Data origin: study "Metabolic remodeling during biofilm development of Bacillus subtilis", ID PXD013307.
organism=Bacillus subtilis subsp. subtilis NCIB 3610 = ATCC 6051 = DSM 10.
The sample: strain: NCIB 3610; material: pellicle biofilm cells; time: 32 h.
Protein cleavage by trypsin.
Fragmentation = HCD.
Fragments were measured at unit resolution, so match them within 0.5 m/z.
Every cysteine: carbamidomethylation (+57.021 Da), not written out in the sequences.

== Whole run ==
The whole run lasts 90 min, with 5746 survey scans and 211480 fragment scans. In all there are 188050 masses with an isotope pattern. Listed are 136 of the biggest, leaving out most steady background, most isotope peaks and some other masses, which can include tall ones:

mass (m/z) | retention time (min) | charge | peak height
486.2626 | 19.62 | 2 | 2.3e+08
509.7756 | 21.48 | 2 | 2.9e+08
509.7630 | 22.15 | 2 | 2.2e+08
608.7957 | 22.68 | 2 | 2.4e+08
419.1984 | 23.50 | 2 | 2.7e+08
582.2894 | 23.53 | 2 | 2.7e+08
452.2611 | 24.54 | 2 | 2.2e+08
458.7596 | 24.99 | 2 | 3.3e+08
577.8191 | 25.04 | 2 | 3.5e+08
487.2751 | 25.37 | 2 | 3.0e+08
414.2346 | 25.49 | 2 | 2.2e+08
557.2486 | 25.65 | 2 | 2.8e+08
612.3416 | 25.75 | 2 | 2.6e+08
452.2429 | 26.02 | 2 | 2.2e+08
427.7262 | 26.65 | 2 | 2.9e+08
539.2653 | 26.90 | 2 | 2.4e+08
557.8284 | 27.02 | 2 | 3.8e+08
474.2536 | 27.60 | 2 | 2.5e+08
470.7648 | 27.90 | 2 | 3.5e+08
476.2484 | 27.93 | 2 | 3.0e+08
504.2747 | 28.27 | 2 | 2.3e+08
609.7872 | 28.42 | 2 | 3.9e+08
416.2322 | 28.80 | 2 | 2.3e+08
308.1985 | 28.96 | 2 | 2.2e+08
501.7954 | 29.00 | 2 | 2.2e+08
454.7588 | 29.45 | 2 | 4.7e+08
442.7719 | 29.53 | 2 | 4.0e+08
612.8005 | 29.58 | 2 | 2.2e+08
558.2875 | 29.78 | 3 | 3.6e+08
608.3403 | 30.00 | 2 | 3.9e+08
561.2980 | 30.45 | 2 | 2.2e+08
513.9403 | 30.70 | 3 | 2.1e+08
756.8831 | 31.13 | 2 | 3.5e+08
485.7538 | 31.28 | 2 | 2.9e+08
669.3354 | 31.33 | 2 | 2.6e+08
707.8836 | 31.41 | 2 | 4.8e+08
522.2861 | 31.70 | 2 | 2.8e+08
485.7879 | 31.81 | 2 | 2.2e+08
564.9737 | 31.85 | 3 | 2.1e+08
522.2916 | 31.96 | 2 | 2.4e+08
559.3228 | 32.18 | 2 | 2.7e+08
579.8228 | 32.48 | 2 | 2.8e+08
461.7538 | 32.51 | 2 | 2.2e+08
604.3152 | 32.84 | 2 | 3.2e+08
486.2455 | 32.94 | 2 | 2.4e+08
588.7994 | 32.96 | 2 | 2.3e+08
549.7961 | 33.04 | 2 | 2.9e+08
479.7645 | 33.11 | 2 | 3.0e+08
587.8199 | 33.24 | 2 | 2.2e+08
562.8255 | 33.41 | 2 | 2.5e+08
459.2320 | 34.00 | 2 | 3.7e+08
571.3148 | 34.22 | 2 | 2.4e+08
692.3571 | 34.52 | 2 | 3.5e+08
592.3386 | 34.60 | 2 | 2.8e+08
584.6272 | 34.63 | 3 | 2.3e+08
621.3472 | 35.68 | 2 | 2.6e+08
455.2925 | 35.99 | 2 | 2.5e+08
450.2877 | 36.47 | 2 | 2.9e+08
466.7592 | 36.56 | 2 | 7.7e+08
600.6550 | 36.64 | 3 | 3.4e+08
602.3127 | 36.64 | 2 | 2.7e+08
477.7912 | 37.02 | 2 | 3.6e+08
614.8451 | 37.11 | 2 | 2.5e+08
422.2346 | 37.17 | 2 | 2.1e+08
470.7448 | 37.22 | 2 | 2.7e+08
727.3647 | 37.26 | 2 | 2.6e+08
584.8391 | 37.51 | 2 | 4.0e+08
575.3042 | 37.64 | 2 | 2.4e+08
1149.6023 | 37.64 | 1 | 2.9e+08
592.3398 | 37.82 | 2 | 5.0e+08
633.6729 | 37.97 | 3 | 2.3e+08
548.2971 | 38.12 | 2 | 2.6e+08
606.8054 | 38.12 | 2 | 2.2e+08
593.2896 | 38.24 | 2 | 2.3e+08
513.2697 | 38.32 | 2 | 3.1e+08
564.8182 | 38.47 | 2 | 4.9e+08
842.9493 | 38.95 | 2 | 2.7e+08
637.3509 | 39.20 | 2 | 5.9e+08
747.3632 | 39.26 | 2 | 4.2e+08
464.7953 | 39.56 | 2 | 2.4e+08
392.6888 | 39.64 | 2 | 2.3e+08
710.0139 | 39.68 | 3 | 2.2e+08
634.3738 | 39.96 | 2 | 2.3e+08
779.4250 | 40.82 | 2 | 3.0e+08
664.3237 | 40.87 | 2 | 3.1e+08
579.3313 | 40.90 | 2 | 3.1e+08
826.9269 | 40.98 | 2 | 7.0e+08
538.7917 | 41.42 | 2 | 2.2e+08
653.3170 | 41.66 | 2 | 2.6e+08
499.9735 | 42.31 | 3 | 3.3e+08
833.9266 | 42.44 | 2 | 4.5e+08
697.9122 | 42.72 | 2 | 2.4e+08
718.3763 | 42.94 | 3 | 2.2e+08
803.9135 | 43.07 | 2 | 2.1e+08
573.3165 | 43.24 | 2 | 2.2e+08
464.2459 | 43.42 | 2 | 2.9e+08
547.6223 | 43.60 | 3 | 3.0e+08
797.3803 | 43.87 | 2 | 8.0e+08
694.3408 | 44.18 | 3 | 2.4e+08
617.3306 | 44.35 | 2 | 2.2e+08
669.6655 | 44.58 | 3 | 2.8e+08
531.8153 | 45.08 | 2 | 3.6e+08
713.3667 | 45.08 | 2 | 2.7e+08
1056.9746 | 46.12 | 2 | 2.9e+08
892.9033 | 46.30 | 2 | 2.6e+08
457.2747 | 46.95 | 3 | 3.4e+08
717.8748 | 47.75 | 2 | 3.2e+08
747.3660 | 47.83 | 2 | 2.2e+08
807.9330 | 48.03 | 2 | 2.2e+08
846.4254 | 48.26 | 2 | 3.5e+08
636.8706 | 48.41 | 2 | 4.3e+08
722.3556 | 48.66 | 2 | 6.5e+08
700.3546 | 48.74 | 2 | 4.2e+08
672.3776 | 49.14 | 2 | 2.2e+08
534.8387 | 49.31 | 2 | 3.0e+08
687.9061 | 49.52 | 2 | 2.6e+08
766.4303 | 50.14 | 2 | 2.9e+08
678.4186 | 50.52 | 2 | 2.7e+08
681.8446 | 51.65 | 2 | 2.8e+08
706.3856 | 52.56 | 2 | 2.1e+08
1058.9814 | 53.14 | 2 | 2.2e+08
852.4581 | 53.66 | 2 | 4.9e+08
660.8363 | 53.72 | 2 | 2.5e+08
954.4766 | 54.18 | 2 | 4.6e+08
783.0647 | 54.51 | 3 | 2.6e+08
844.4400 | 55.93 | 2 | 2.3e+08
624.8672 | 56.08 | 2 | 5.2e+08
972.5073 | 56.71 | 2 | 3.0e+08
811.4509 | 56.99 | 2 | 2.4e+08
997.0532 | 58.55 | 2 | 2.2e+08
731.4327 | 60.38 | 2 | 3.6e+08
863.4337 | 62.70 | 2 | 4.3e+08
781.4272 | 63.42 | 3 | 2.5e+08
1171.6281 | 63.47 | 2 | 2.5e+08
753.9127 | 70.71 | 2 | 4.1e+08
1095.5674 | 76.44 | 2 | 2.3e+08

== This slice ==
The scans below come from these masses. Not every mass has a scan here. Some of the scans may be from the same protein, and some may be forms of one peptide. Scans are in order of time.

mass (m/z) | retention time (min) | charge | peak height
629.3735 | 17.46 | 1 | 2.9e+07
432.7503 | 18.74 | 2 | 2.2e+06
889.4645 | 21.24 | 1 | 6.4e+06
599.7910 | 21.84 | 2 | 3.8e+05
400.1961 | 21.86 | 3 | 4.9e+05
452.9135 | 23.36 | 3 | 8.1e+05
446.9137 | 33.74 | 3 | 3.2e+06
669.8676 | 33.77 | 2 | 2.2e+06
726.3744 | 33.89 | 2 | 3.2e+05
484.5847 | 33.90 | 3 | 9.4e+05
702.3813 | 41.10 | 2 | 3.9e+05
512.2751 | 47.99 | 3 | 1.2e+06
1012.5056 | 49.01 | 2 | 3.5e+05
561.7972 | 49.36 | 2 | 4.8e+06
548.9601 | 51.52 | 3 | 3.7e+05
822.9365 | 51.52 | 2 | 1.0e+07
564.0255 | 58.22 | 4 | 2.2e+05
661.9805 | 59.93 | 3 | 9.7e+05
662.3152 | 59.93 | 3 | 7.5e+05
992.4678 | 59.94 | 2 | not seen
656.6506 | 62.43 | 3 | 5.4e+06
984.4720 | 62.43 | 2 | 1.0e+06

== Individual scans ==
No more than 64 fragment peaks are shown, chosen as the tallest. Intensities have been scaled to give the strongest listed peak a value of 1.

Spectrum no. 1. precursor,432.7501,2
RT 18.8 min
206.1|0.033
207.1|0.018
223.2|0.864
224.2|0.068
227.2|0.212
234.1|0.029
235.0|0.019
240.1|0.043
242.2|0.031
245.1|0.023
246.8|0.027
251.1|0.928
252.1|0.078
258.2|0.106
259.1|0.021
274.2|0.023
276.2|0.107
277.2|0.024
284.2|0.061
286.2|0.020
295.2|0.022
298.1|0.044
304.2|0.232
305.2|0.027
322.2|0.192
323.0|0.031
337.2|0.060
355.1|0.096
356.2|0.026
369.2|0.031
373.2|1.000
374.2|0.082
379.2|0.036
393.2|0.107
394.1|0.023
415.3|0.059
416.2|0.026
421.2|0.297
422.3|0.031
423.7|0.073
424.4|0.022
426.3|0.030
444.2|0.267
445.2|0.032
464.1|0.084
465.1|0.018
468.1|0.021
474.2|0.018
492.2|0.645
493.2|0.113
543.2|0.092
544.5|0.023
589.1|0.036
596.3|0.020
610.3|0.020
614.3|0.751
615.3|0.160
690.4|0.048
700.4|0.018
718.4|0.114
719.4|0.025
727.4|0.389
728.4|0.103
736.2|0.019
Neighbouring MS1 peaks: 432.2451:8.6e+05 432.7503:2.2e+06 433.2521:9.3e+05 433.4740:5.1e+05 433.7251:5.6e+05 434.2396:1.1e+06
Proposed peptide: HLAVAPEK (firm)
Peak identities: {"a2": 223.2, "b2": 251.1, "y2-H2O": 258.2, "y2": 276.2, "b3-H2O": 304.2, "b3": 322.2, "y3-H2O or y7-H2O^2": 355.1, "y3": 373.2, "y3 isotope": 374.2, "a4": 393.2, "b4": 421.2, "b4 isotope": 422.3, "y4-H2O": 426.3, "y4": 444.2, "y4 isotope": 445.2, "b5": 492.2, "b5 isotope": 493.2, "y5": 543.2, "y6-H2O": 596.3, "y6": 614.3, "y6 isotope": 615.3, "b7": 718.4, "b7 isotope": 719.4, "y7": 727.4, "y7 isotope": 728.4}

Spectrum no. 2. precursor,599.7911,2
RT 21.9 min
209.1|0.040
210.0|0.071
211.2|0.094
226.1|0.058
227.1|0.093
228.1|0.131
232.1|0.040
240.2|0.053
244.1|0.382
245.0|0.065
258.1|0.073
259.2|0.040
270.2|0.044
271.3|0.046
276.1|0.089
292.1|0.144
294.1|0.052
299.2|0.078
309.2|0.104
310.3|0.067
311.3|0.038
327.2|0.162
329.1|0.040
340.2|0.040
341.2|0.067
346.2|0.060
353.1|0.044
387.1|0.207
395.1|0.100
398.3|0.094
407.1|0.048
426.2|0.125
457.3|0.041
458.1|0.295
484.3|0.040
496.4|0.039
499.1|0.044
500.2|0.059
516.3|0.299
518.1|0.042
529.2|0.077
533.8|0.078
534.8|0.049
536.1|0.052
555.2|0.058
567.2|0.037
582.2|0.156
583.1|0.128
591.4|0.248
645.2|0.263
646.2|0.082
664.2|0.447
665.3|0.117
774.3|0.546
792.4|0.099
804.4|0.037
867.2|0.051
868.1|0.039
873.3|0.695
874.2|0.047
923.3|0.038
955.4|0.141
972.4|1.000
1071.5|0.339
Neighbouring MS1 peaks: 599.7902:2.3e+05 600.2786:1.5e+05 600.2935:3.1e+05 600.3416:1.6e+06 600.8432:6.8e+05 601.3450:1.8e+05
Proposed peptide: DQYKPGDTFK (firm)
Peak identities: {"b2-H2O": 226.1, "b2-NH3": 227.1, "b2": 244.1, "y2-H2O": 276.1, "y2": 294.1, "y3": 395.1, "b3": 407.1, "b4-NH3": 518.1, "y5": 567.2, "y6": 664.2, "y6 isotope": 665.3, "y7": 792.4, "b7": 804.4, "y8": 955.4}

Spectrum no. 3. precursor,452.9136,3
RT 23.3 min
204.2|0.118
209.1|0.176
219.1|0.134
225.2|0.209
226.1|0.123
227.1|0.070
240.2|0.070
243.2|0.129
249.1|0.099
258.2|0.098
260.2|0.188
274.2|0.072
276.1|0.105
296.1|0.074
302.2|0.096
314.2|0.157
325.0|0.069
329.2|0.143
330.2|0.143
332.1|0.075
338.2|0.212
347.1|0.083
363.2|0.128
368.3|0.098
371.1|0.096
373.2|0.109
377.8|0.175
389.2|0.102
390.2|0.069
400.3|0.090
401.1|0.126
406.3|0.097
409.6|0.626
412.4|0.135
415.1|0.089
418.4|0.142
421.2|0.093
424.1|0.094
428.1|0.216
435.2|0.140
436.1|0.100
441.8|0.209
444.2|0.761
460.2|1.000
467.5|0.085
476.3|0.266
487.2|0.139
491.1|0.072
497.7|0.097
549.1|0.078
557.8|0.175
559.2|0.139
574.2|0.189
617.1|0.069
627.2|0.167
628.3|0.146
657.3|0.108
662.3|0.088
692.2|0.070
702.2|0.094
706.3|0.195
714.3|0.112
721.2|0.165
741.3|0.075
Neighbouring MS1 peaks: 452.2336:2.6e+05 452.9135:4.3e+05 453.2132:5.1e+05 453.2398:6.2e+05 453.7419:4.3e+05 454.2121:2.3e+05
Proposed peptide: NKYPNLHTEIK (firm)
Peak identities: {"b2-H2O": 225.2, "b2 or y2-NH3": 243.2, "y2": 260.2, "y5^2": 314.2, "y3": 389.2, "b3": 406.3, "y9^2": 557.8, "y5": 627.2}

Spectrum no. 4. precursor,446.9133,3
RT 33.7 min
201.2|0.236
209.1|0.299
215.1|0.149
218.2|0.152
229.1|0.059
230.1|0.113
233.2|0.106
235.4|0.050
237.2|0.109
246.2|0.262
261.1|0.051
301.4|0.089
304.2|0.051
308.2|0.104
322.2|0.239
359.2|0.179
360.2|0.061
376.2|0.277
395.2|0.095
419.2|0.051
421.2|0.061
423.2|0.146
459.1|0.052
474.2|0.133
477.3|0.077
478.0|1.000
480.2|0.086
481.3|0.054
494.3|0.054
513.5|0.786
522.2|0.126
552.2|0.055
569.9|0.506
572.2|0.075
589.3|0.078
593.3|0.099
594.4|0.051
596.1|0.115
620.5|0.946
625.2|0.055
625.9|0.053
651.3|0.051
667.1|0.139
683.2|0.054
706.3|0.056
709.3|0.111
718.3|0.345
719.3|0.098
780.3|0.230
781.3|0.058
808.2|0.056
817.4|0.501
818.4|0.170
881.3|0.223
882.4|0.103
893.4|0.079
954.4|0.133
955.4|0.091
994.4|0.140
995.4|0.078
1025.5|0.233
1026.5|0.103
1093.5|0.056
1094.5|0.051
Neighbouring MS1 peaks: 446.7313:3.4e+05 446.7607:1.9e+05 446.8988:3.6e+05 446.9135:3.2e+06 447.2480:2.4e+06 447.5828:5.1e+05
Proposed peptide: VTIAHVEDDIVK (firm)
Peak identities: {"b2": 201.2, "y2-NH3": 229.1, "y2": 246.2, "y3": 359.2, "y3 isotope": 360.2, "b7^2": 376.2, "y4": 474.2, "y8^2": 478.0, "a5": 494.3, "y9^2": 513.5, "b5": 522.2, "y10^2": 569.9, "y5-NH3": 572.2, "y5": 589.3, "y11^2": 620.5, "y6": 718.3, "y6 isotope": 719.3, "y7": 817.4, "y7 isotope": 818.4, "y8": 954.4, "y8 isotope": 955.4, "y9": 1025.5, "y9 isotope": 1026.5, "b10": 1093.5}

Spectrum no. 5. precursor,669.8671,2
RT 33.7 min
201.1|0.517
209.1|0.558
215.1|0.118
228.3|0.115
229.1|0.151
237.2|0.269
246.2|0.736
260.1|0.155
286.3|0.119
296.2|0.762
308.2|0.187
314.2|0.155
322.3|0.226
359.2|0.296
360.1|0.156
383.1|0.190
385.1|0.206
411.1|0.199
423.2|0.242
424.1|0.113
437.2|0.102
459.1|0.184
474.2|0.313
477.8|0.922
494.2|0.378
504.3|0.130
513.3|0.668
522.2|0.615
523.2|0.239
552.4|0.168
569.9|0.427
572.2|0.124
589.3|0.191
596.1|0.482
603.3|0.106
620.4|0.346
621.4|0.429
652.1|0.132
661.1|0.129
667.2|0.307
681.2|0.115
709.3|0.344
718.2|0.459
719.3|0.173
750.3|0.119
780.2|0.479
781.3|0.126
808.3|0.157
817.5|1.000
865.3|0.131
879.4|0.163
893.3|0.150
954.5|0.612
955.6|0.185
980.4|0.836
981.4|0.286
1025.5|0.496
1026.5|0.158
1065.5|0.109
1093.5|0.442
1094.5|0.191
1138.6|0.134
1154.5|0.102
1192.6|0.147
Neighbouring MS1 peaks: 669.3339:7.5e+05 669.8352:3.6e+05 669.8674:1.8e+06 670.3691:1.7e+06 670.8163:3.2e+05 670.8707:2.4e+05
The same neutral mass as scan 4, in a different charge state and at about the same time. Shared peaks include scan 4's y6, y7, y8, y8^2, y9, y9^2, y10^2 and y11^2.
Proposed peptide: VTIAHVEDDIVK (firm)
Peak identities: {"b2": 201.1, "y2-H2O": 228.3, "y2-NH3": 229.1, "y2": 246.2, "a3": 286.3, "b3-H2O": 296.2, "b3": 314.2, "y3": 359.2, "b4": 385.1, "y4": 474.2, "y8^2": 477.8, "b5-H2O": 504.3, "y9^2": 513.3, "b5": 522.2, "b5 isotope": 523.2, "y10^2": 569.9, "y5": 589.3, "b6-H2O": 603.3, "y11^2": 620.4, "b6": 621.4, "parent-H2O^2": 661.1, "y6": 718.2, "y6 isotope": 719.3, "b7": 750.3, "y7": 817.5, "b8": 865.3, "y8": 954.5, "y8 isotope": 955.6, "b9": 980.4, "b9 isotope": 981.4, "y9": 1025.5, "y9 isotope": 1026.5, "b10": 1093.5, "b10 isotope": 1094.5, "y10": 1138.6, "b11": 1192.6}

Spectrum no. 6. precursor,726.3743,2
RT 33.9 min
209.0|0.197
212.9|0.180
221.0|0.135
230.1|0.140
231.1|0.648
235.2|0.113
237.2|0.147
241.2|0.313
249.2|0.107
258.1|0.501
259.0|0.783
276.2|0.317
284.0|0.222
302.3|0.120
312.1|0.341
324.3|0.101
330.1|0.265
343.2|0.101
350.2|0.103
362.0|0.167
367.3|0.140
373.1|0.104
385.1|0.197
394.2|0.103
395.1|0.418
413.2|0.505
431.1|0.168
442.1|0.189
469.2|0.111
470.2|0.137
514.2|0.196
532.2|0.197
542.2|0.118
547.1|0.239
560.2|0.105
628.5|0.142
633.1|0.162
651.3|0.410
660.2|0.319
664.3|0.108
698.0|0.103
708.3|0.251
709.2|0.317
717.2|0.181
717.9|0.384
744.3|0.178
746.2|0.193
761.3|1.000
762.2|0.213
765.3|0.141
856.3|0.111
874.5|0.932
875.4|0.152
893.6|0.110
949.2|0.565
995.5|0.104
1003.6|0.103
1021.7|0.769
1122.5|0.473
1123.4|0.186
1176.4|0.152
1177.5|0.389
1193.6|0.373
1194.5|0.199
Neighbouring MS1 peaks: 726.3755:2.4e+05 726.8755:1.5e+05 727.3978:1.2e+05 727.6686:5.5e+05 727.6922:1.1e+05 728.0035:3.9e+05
Proposed peptide: EEATFLTIRDEK (firm)
Peak identities: {"a2": 231.1, "y2-H2O": 258.1, "b2": 259.0, "y2": 276.2, "b3-H2O": 312.1, "b3": 330.1, "y3-H2O": 373.1, "b4-H2O": 413.2, "b4": 431.1, "b5-H2O": 560.2, "y5": 660.2, "parent-H2O^2": 717.2, "y6-NH3": 744.3, "y6": 761.3, "y6 isotope": 762.2, "y7": 874.5, "y7 isotope": 875.4, "y9": 1122.5, "y9 isotope": 1123.4, "b10": 1176.4, "y10": 1193.6, "y10 isotope": 1194.5}

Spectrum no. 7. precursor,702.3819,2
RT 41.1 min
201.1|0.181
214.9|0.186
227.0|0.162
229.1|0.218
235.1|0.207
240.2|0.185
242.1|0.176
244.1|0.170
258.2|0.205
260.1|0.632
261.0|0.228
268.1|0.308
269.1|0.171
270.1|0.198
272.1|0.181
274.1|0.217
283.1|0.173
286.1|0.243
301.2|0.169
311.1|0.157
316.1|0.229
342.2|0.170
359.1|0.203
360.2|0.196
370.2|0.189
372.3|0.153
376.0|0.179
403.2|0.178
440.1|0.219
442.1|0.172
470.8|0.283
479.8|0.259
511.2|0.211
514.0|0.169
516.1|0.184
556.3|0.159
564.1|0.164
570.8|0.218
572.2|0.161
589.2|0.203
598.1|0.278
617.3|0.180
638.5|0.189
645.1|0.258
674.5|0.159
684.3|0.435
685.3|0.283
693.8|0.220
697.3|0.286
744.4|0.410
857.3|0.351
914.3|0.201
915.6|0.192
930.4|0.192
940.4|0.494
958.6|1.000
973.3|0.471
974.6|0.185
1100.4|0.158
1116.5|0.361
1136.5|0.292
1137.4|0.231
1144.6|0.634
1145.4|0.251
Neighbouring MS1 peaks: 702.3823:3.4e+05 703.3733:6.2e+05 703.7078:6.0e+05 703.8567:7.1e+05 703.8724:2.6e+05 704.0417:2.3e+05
Proposed peptide: ERTEEVLTWIK (firm)
Peak identities: {"y2-H2O": 242.1, "a2": 258.2, "y2": 260.1, "b2-H2O": 268.1, "b2": 286.1, "a3": 359.1, "b3-NH3": 370.2, "b4": 516.1, "b5": 645.1, "b6": 744.4, "b7": 857.3, "b8-H2O": 940.4, "b8": 958.6, "b9": 1144.6, "b9 isotope": 1145.4}

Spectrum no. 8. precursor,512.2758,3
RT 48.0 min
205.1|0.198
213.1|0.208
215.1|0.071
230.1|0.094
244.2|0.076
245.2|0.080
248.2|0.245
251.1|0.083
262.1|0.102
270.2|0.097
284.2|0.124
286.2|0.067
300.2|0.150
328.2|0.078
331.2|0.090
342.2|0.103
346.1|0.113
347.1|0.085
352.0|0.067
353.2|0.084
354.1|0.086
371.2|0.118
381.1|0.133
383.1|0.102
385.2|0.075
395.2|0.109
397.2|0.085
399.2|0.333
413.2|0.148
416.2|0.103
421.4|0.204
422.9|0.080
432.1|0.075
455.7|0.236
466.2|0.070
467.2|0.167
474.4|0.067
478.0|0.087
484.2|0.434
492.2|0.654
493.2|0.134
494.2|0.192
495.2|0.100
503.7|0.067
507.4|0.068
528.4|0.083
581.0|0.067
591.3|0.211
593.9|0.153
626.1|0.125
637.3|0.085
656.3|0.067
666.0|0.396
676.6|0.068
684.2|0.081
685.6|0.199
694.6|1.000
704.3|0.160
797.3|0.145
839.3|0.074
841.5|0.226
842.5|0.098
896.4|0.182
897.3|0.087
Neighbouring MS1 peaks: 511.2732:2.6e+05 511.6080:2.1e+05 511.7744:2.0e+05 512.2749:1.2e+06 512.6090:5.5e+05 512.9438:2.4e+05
Proposed peptide: FGGSMTLHIVPFTK (firm)
Peak identities: {"b2": 205.1, "y2-H2O": 230.1, "b3-H2O": 244.2, "y2": 248.2, "b3": 262.1, "y3": 395.2, "b8^2": 416.2, "y7^2": 421.4, "y8^2": 478.0, "y4": 492.2, "y4 isotope": 493.2, "y9^2": 528.4, "y5": 591.3, "y10^2": 593.9, "y11^2": 637.3, "y12^2": 666.0, "y13^2": 694.6, "y6": 704.3, "y7": 841.5, "y7 isotope": 842.5}

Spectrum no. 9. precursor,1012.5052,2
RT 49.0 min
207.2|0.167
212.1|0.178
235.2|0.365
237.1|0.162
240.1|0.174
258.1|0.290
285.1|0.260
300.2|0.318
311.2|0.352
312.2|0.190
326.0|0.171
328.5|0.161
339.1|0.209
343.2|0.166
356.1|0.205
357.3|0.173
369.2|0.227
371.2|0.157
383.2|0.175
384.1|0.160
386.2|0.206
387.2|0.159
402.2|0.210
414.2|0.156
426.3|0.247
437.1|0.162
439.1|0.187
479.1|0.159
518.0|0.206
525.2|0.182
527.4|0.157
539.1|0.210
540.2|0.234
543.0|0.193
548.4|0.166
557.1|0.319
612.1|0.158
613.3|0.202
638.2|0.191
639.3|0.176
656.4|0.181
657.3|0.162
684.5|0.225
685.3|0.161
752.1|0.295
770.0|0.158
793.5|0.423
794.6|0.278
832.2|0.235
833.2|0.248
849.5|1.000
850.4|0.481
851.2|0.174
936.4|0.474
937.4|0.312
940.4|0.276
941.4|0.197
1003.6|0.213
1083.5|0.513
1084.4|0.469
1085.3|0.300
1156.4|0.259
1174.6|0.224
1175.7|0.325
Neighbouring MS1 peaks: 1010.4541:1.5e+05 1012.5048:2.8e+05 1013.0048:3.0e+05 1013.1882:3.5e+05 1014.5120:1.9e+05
Proposed peptide: GLSVEAVHFFSPPYTSER selected as M+1 (firm)
Peak identities: {"b3-H2O": 240.1, "b3": 258.1, "b4-H2O": 339.1, "b6": 557.1, "b7-H2O or y5-NH3": 638.2, "b7": 656.4, "y11^2": 684.5, "y6": 752.1, "b8": 793.5, "b8 isotope": 794.6, "y7": 849.5, "y7 isotope": 850.4, "y8": 936.4, "y8 isotope": 937.4, "b9": 940.4, "b9 isotope": 941.4, "y9": 1083.5, "b11-H2O": 1156.4, "b11": 1174.6}

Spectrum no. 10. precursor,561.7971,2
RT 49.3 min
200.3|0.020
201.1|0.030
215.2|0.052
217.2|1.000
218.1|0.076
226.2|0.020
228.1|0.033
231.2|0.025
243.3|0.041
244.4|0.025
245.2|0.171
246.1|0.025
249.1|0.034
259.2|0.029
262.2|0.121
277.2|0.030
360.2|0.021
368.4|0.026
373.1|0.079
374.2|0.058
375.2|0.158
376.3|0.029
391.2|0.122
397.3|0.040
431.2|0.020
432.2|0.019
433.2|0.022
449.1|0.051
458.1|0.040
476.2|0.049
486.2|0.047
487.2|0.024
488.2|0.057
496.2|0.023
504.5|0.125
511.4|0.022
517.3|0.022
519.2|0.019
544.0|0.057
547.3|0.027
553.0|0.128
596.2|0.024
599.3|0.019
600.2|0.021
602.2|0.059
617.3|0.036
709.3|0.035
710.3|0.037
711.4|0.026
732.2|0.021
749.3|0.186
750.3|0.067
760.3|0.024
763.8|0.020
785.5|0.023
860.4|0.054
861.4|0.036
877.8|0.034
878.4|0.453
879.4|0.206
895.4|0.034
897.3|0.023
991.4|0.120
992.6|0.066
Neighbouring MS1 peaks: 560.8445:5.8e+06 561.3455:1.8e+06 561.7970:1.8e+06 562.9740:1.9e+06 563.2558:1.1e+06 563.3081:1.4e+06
Proposed peptide: MIEFNILDK (firm)
Peak identities: {"a2": 217.2, "b2": 245.2, "y2": 262.2, "y3": 375.2, "y3 isotope": 376.3, "y4": 488.2, "parent-H2O^2": 553.0, "y5": 602.2, "b5-H2O": 617.3, "y6": 749.3, "y6 isotope": 750.3, "y7-H2O": 860.4, "y7": 878.4, "y7 isotope": 879.4, "y8": 991.4, "y8 isotope": 992.6}

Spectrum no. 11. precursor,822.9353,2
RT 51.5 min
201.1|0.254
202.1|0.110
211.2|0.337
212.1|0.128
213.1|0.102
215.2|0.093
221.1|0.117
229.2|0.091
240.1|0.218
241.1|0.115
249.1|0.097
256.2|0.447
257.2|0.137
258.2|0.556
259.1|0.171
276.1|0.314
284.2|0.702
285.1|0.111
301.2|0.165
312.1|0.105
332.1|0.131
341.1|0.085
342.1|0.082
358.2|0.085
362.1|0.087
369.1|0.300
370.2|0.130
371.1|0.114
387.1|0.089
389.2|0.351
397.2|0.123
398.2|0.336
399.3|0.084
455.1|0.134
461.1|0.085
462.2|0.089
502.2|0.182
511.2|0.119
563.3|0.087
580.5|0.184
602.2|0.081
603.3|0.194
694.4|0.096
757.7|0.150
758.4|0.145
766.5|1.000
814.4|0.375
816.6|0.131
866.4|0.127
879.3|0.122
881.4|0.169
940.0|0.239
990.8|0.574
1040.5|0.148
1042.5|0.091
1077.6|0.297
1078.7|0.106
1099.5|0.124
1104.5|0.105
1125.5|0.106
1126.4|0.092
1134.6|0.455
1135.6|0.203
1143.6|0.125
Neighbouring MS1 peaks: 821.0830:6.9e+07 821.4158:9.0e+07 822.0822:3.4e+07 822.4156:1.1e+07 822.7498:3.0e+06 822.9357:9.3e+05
Proposed peptide: IPWNGPVDYTLLEK (firm)
Peak identities: {"b2": 211.2, "y2": 276.1, "a3": 369.1, "y3": 389.2, "b3": 397.2, "y4": 502.2, "b4": 511.2, "y5": 603.3, "y6 or y13^2": 766.5, "b8": 879.3, "y7": 881.4, "b9": 1042.5, "y9": 1077.6, "y9 isotope": 1078.7, "b10-H2O": 1125.5, "b10-H2O isotope": 1126.4, "y10": 1134.6, "y10 isotope": 1135.6, "b10": 1143.6}

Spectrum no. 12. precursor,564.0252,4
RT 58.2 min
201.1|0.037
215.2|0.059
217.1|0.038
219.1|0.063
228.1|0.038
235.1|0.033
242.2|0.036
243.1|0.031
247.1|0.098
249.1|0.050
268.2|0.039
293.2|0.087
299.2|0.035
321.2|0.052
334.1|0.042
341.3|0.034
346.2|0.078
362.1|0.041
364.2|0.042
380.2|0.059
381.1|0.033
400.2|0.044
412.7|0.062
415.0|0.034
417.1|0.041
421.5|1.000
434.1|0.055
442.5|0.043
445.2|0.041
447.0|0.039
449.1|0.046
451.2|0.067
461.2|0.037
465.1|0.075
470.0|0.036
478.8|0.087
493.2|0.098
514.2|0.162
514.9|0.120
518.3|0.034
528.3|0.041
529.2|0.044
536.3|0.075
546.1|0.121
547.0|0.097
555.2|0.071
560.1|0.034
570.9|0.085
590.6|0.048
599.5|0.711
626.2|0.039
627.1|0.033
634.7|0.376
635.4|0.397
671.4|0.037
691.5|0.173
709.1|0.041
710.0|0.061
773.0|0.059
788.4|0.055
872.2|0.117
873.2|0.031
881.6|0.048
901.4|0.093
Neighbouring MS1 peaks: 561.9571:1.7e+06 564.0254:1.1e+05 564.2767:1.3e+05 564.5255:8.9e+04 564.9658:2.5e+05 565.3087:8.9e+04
Proposed peptide: MDVFSEYLAGIADPFHRER (firm)
Peak identities: {"a2": 219.1, "b2": 247.1, "b3": 346.2, "y6^2": 421.5, "y7^2": 478.8, "b4": 493.2, "y8^2": 514.2, "y9^2": 570.9, "y10^2": 599.5, "y11^2": 634.7, "y12^2": 691.5, "y13^2": 773.0, "b7": 872.2, "b7 isotope": 873.2}

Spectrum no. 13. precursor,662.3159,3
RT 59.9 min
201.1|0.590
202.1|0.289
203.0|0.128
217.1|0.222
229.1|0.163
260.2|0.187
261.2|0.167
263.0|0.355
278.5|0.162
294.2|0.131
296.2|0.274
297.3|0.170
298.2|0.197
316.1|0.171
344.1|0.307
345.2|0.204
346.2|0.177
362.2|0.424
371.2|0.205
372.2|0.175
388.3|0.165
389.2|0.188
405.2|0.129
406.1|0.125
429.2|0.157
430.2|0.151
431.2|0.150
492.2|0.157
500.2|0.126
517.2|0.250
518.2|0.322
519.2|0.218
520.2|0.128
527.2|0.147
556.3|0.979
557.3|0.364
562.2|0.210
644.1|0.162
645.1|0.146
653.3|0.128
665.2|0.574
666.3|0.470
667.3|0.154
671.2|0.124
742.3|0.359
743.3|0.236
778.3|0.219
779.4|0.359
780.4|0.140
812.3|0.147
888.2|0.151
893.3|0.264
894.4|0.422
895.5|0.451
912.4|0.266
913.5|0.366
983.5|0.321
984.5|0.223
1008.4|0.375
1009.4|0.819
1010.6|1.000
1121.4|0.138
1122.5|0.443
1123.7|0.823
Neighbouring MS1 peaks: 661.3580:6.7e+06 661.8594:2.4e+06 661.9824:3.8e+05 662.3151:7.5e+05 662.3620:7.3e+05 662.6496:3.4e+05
Proposed peptide: M(ox)DVFSEYLAGIADPFHR selected as M+1 (firm)
Peak identities: {"b2": 263.0, "b3-H2O": 344.1, "b3": 362.2, "y9^2 or b8-H2O^2": 492.2, "y4": 556.3, "y4 isotope": 557.3, "y5-H2O": 653.3, "y5": 671.2, "y6": 742.3, "b7": 888.2, "y8": 912.4, "y9": 983.5, "y9 isotope": 984.5}

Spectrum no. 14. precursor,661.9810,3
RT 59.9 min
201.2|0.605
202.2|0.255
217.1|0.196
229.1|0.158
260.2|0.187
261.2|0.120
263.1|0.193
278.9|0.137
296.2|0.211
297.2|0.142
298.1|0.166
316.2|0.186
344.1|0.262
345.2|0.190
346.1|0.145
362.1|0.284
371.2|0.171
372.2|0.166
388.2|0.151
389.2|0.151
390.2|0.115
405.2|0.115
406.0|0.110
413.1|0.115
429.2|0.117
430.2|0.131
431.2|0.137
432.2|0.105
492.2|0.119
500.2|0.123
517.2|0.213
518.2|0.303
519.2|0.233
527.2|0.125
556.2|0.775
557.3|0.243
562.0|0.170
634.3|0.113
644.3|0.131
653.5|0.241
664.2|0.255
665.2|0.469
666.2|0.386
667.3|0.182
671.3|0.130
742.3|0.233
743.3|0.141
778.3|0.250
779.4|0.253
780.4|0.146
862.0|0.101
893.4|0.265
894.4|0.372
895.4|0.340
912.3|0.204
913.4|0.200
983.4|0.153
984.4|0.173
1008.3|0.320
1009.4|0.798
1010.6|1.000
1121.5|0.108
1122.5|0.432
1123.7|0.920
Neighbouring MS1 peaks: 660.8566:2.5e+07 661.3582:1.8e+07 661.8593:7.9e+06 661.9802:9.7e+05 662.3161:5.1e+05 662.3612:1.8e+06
Proposed peptide: M(ox)DVFSEYLAGIADPFHR (good)
Peak identities: {"b2": 263.1, "b3-H2O": 344.1, "b3": 362.1, "y9^2 or b8-H2O^2": 492.2, "y4": 556.2, "y4 isotope": 557.3, "y5": 671.3, "y6": 742.3, "y6 isotope": 743.3, "y8": 912.3, "y9": 983.4}

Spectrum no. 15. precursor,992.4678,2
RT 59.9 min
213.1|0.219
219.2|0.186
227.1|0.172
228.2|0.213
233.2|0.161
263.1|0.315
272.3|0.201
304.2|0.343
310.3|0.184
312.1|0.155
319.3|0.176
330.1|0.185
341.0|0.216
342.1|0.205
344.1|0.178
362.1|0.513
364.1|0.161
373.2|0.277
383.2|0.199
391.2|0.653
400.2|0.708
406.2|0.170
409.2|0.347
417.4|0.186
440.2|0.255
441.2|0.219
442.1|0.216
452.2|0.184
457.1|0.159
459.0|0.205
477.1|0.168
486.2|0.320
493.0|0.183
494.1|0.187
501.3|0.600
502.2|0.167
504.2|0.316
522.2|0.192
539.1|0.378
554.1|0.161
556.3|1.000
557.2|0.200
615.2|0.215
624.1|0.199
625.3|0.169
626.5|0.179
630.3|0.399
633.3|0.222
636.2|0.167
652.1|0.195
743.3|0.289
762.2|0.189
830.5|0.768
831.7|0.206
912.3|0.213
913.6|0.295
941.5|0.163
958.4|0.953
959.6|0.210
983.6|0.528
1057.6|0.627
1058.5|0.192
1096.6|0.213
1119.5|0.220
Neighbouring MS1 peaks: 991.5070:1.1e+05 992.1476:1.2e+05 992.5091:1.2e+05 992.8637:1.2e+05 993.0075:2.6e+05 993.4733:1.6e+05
Same neutral mass as scan 14, at another charge and at about the same time. Recurring here: scan 14's b2, b3, y4 and y8.
Proposed peptide: M(ox)DVFSEYLAGIADPFHR (firm)
Peak identities: {"b2": 263.1, "y2": 312.1, "b3-H2O": 344.1, "b3": 362.1, "y3": 459.0, "y4": 556.3, "y4 isotope": 557.2, "y11^2": 630.3, "y8": 912.3, "y10": 1096.6}

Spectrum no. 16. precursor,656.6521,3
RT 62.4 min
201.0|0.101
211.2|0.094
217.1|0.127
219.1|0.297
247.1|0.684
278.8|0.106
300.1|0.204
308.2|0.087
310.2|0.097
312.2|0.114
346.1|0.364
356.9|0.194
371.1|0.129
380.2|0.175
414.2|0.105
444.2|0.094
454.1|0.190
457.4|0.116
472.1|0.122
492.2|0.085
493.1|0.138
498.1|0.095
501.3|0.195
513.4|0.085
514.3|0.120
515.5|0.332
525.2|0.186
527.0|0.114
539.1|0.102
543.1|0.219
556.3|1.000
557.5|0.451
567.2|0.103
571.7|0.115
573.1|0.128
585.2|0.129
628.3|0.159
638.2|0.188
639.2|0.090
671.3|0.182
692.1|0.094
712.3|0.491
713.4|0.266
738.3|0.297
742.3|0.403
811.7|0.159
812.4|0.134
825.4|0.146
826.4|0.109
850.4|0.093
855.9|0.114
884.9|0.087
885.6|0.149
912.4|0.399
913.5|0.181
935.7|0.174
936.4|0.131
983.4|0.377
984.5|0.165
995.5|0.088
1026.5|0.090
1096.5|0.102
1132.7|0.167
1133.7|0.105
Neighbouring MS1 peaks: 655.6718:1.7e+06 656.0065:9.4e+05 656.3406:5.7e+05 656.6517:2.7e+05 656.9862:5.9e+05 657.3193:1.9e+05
Against scan 15, this peptide measures about 15.99 Da lighter. Recurring here: scan 15's y2, y4, y8 and y10. Moved by the same mass: that scan's b2 to 247.1, b3 to 346.1.
Proposed peptide: MDVFSEYLAGIADPFHR (firm)
Peak identities: {"a2": 219.1, "b2": 247.1, "y4^2": 278.8, "y2": 312.2, "b3": 346.1, "y9^2": 492.2, "b4 or b8^2": 493.1, "y4": 556.3, "y5": 671.3, "y13^2": 738.3, "y6": 742.3, "y14^2": 812.4, "y8": 912.4, "y8 isotope": 913.5, "y9": 983.4, "y9 isotope": 984.5, "y10": 1096.5}

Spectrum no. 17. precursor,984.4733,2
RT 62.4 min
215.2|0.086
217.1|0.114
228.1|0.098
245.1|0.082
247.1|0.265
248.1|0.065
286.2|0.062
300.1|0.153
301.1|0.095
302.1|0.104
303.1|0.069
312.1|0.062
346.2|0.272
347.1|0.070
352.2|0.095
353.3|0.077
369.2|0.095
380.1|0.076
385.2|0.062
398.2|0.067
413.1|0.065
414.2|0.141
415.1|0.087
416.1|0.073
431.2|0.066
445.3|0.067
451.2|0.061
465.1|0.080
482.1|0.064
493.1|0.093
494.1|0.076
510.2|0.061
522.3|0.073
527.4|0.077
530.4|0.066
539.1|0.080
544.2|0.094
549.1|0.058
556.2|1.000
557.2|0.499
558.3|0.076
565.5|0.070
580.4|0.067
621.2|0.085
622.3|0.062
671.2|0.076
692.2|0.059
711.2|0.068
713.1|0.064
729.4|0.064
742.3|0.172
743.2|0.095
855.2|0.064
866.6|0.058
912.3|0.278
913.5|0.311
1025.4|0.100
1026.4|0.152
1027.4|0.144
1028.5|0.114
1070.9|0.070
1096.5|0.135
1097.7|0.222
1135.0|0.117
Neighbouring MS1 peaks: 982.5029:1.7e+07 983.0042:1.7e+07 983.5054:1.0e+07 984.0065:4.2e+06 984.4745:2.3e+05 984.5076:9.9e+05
The same neutral mass as scan 16, in a different charge state and at about the same time. The peaks in common include that scan's b2, b3, y2, y4, y5, y6, y8 and y10.
Proposed peptide: MDVFSEYLAGIADPFHR (firm)
Peak identities: {"b2": 247.1, "y2": 312.1, "b3": 346.2, "a4": 465.1, "b4": 493.1, "y4-NH3": 539.1, "y4": 556.2, "y5": 671.2, "y6": 742.3, "y6 isotope": 743.2, "y8": 912.3, "y10": 1096.5}

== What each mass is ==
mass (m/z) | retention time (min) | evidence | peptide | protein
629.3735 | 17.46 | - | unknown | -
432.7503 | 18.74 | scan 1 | HLAVAPEK | fra
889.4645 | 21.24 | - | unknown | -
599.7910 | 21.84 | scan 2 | DQYKPGDTFK | thiI
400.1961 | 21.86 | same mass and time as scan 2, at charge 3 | DQYKPGDTFK | thiI
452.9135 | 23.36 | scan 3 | NKYPNLHTEIK | fra
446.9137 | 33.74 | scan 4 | VTIAHVEDDIVK | fra
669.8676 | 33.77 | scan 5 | VTIAHVEDDIVK | fra
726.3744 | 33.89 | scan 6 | EEATFLTIRDEK | thiI
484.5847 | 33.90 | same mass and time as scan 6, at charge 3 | EEATFLTIRDEK | thiI
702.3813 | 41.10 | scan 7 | ERTEEVLTWIK | fra
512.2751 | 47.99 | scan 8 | FGGSMTLHIVPFTK | thiI
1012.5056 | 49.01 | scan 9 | GLSVEAVHFFSPPYTSER selected as M+1 | thiI
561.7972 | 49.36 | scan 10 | MIEFNILDK | fra
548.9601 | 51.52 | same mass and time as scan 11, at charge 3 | IPWNGPVDYTLLEK | fra
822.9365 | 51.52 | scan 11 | IPWNGPVDYTLLEK | fra
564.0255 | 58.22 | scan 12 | MDVFSEYLAGIADPFHRER | fra
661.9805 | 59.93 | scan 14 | M(ox)DVFSEYLAGIADPFHR | fra
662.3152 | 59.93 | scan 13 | M(ox)DVFSEYLAGIADPFHR selected as M+1 | fra
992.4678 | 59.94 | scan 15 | M(ox)DVFSEYLAGIADPFHR | fra
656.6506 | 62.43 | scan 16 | MDVFSEYLAGIADPFHR | fra
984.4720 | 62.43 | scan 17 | MDVFSEYLAGIADPFHR | fra

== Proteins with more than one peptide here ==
- Scans 1, 3, 4, 5, 7, 10, 11, 12, 13, 14, 15, 16 and 17: 8 peptides of Intracellular iron chaperone frataxin (fra, Q797E6). These scans cover residues 1-39, 61-80 and 92-114 of its 123 residues.
- Scans 2, 6, 8 and 9: 4 peptides of Probable tRNA sulfurtransferase (thiI, O34595). These scans cover residues 98-107, 156-167, 201-218 and 233-246 of its 401 residues.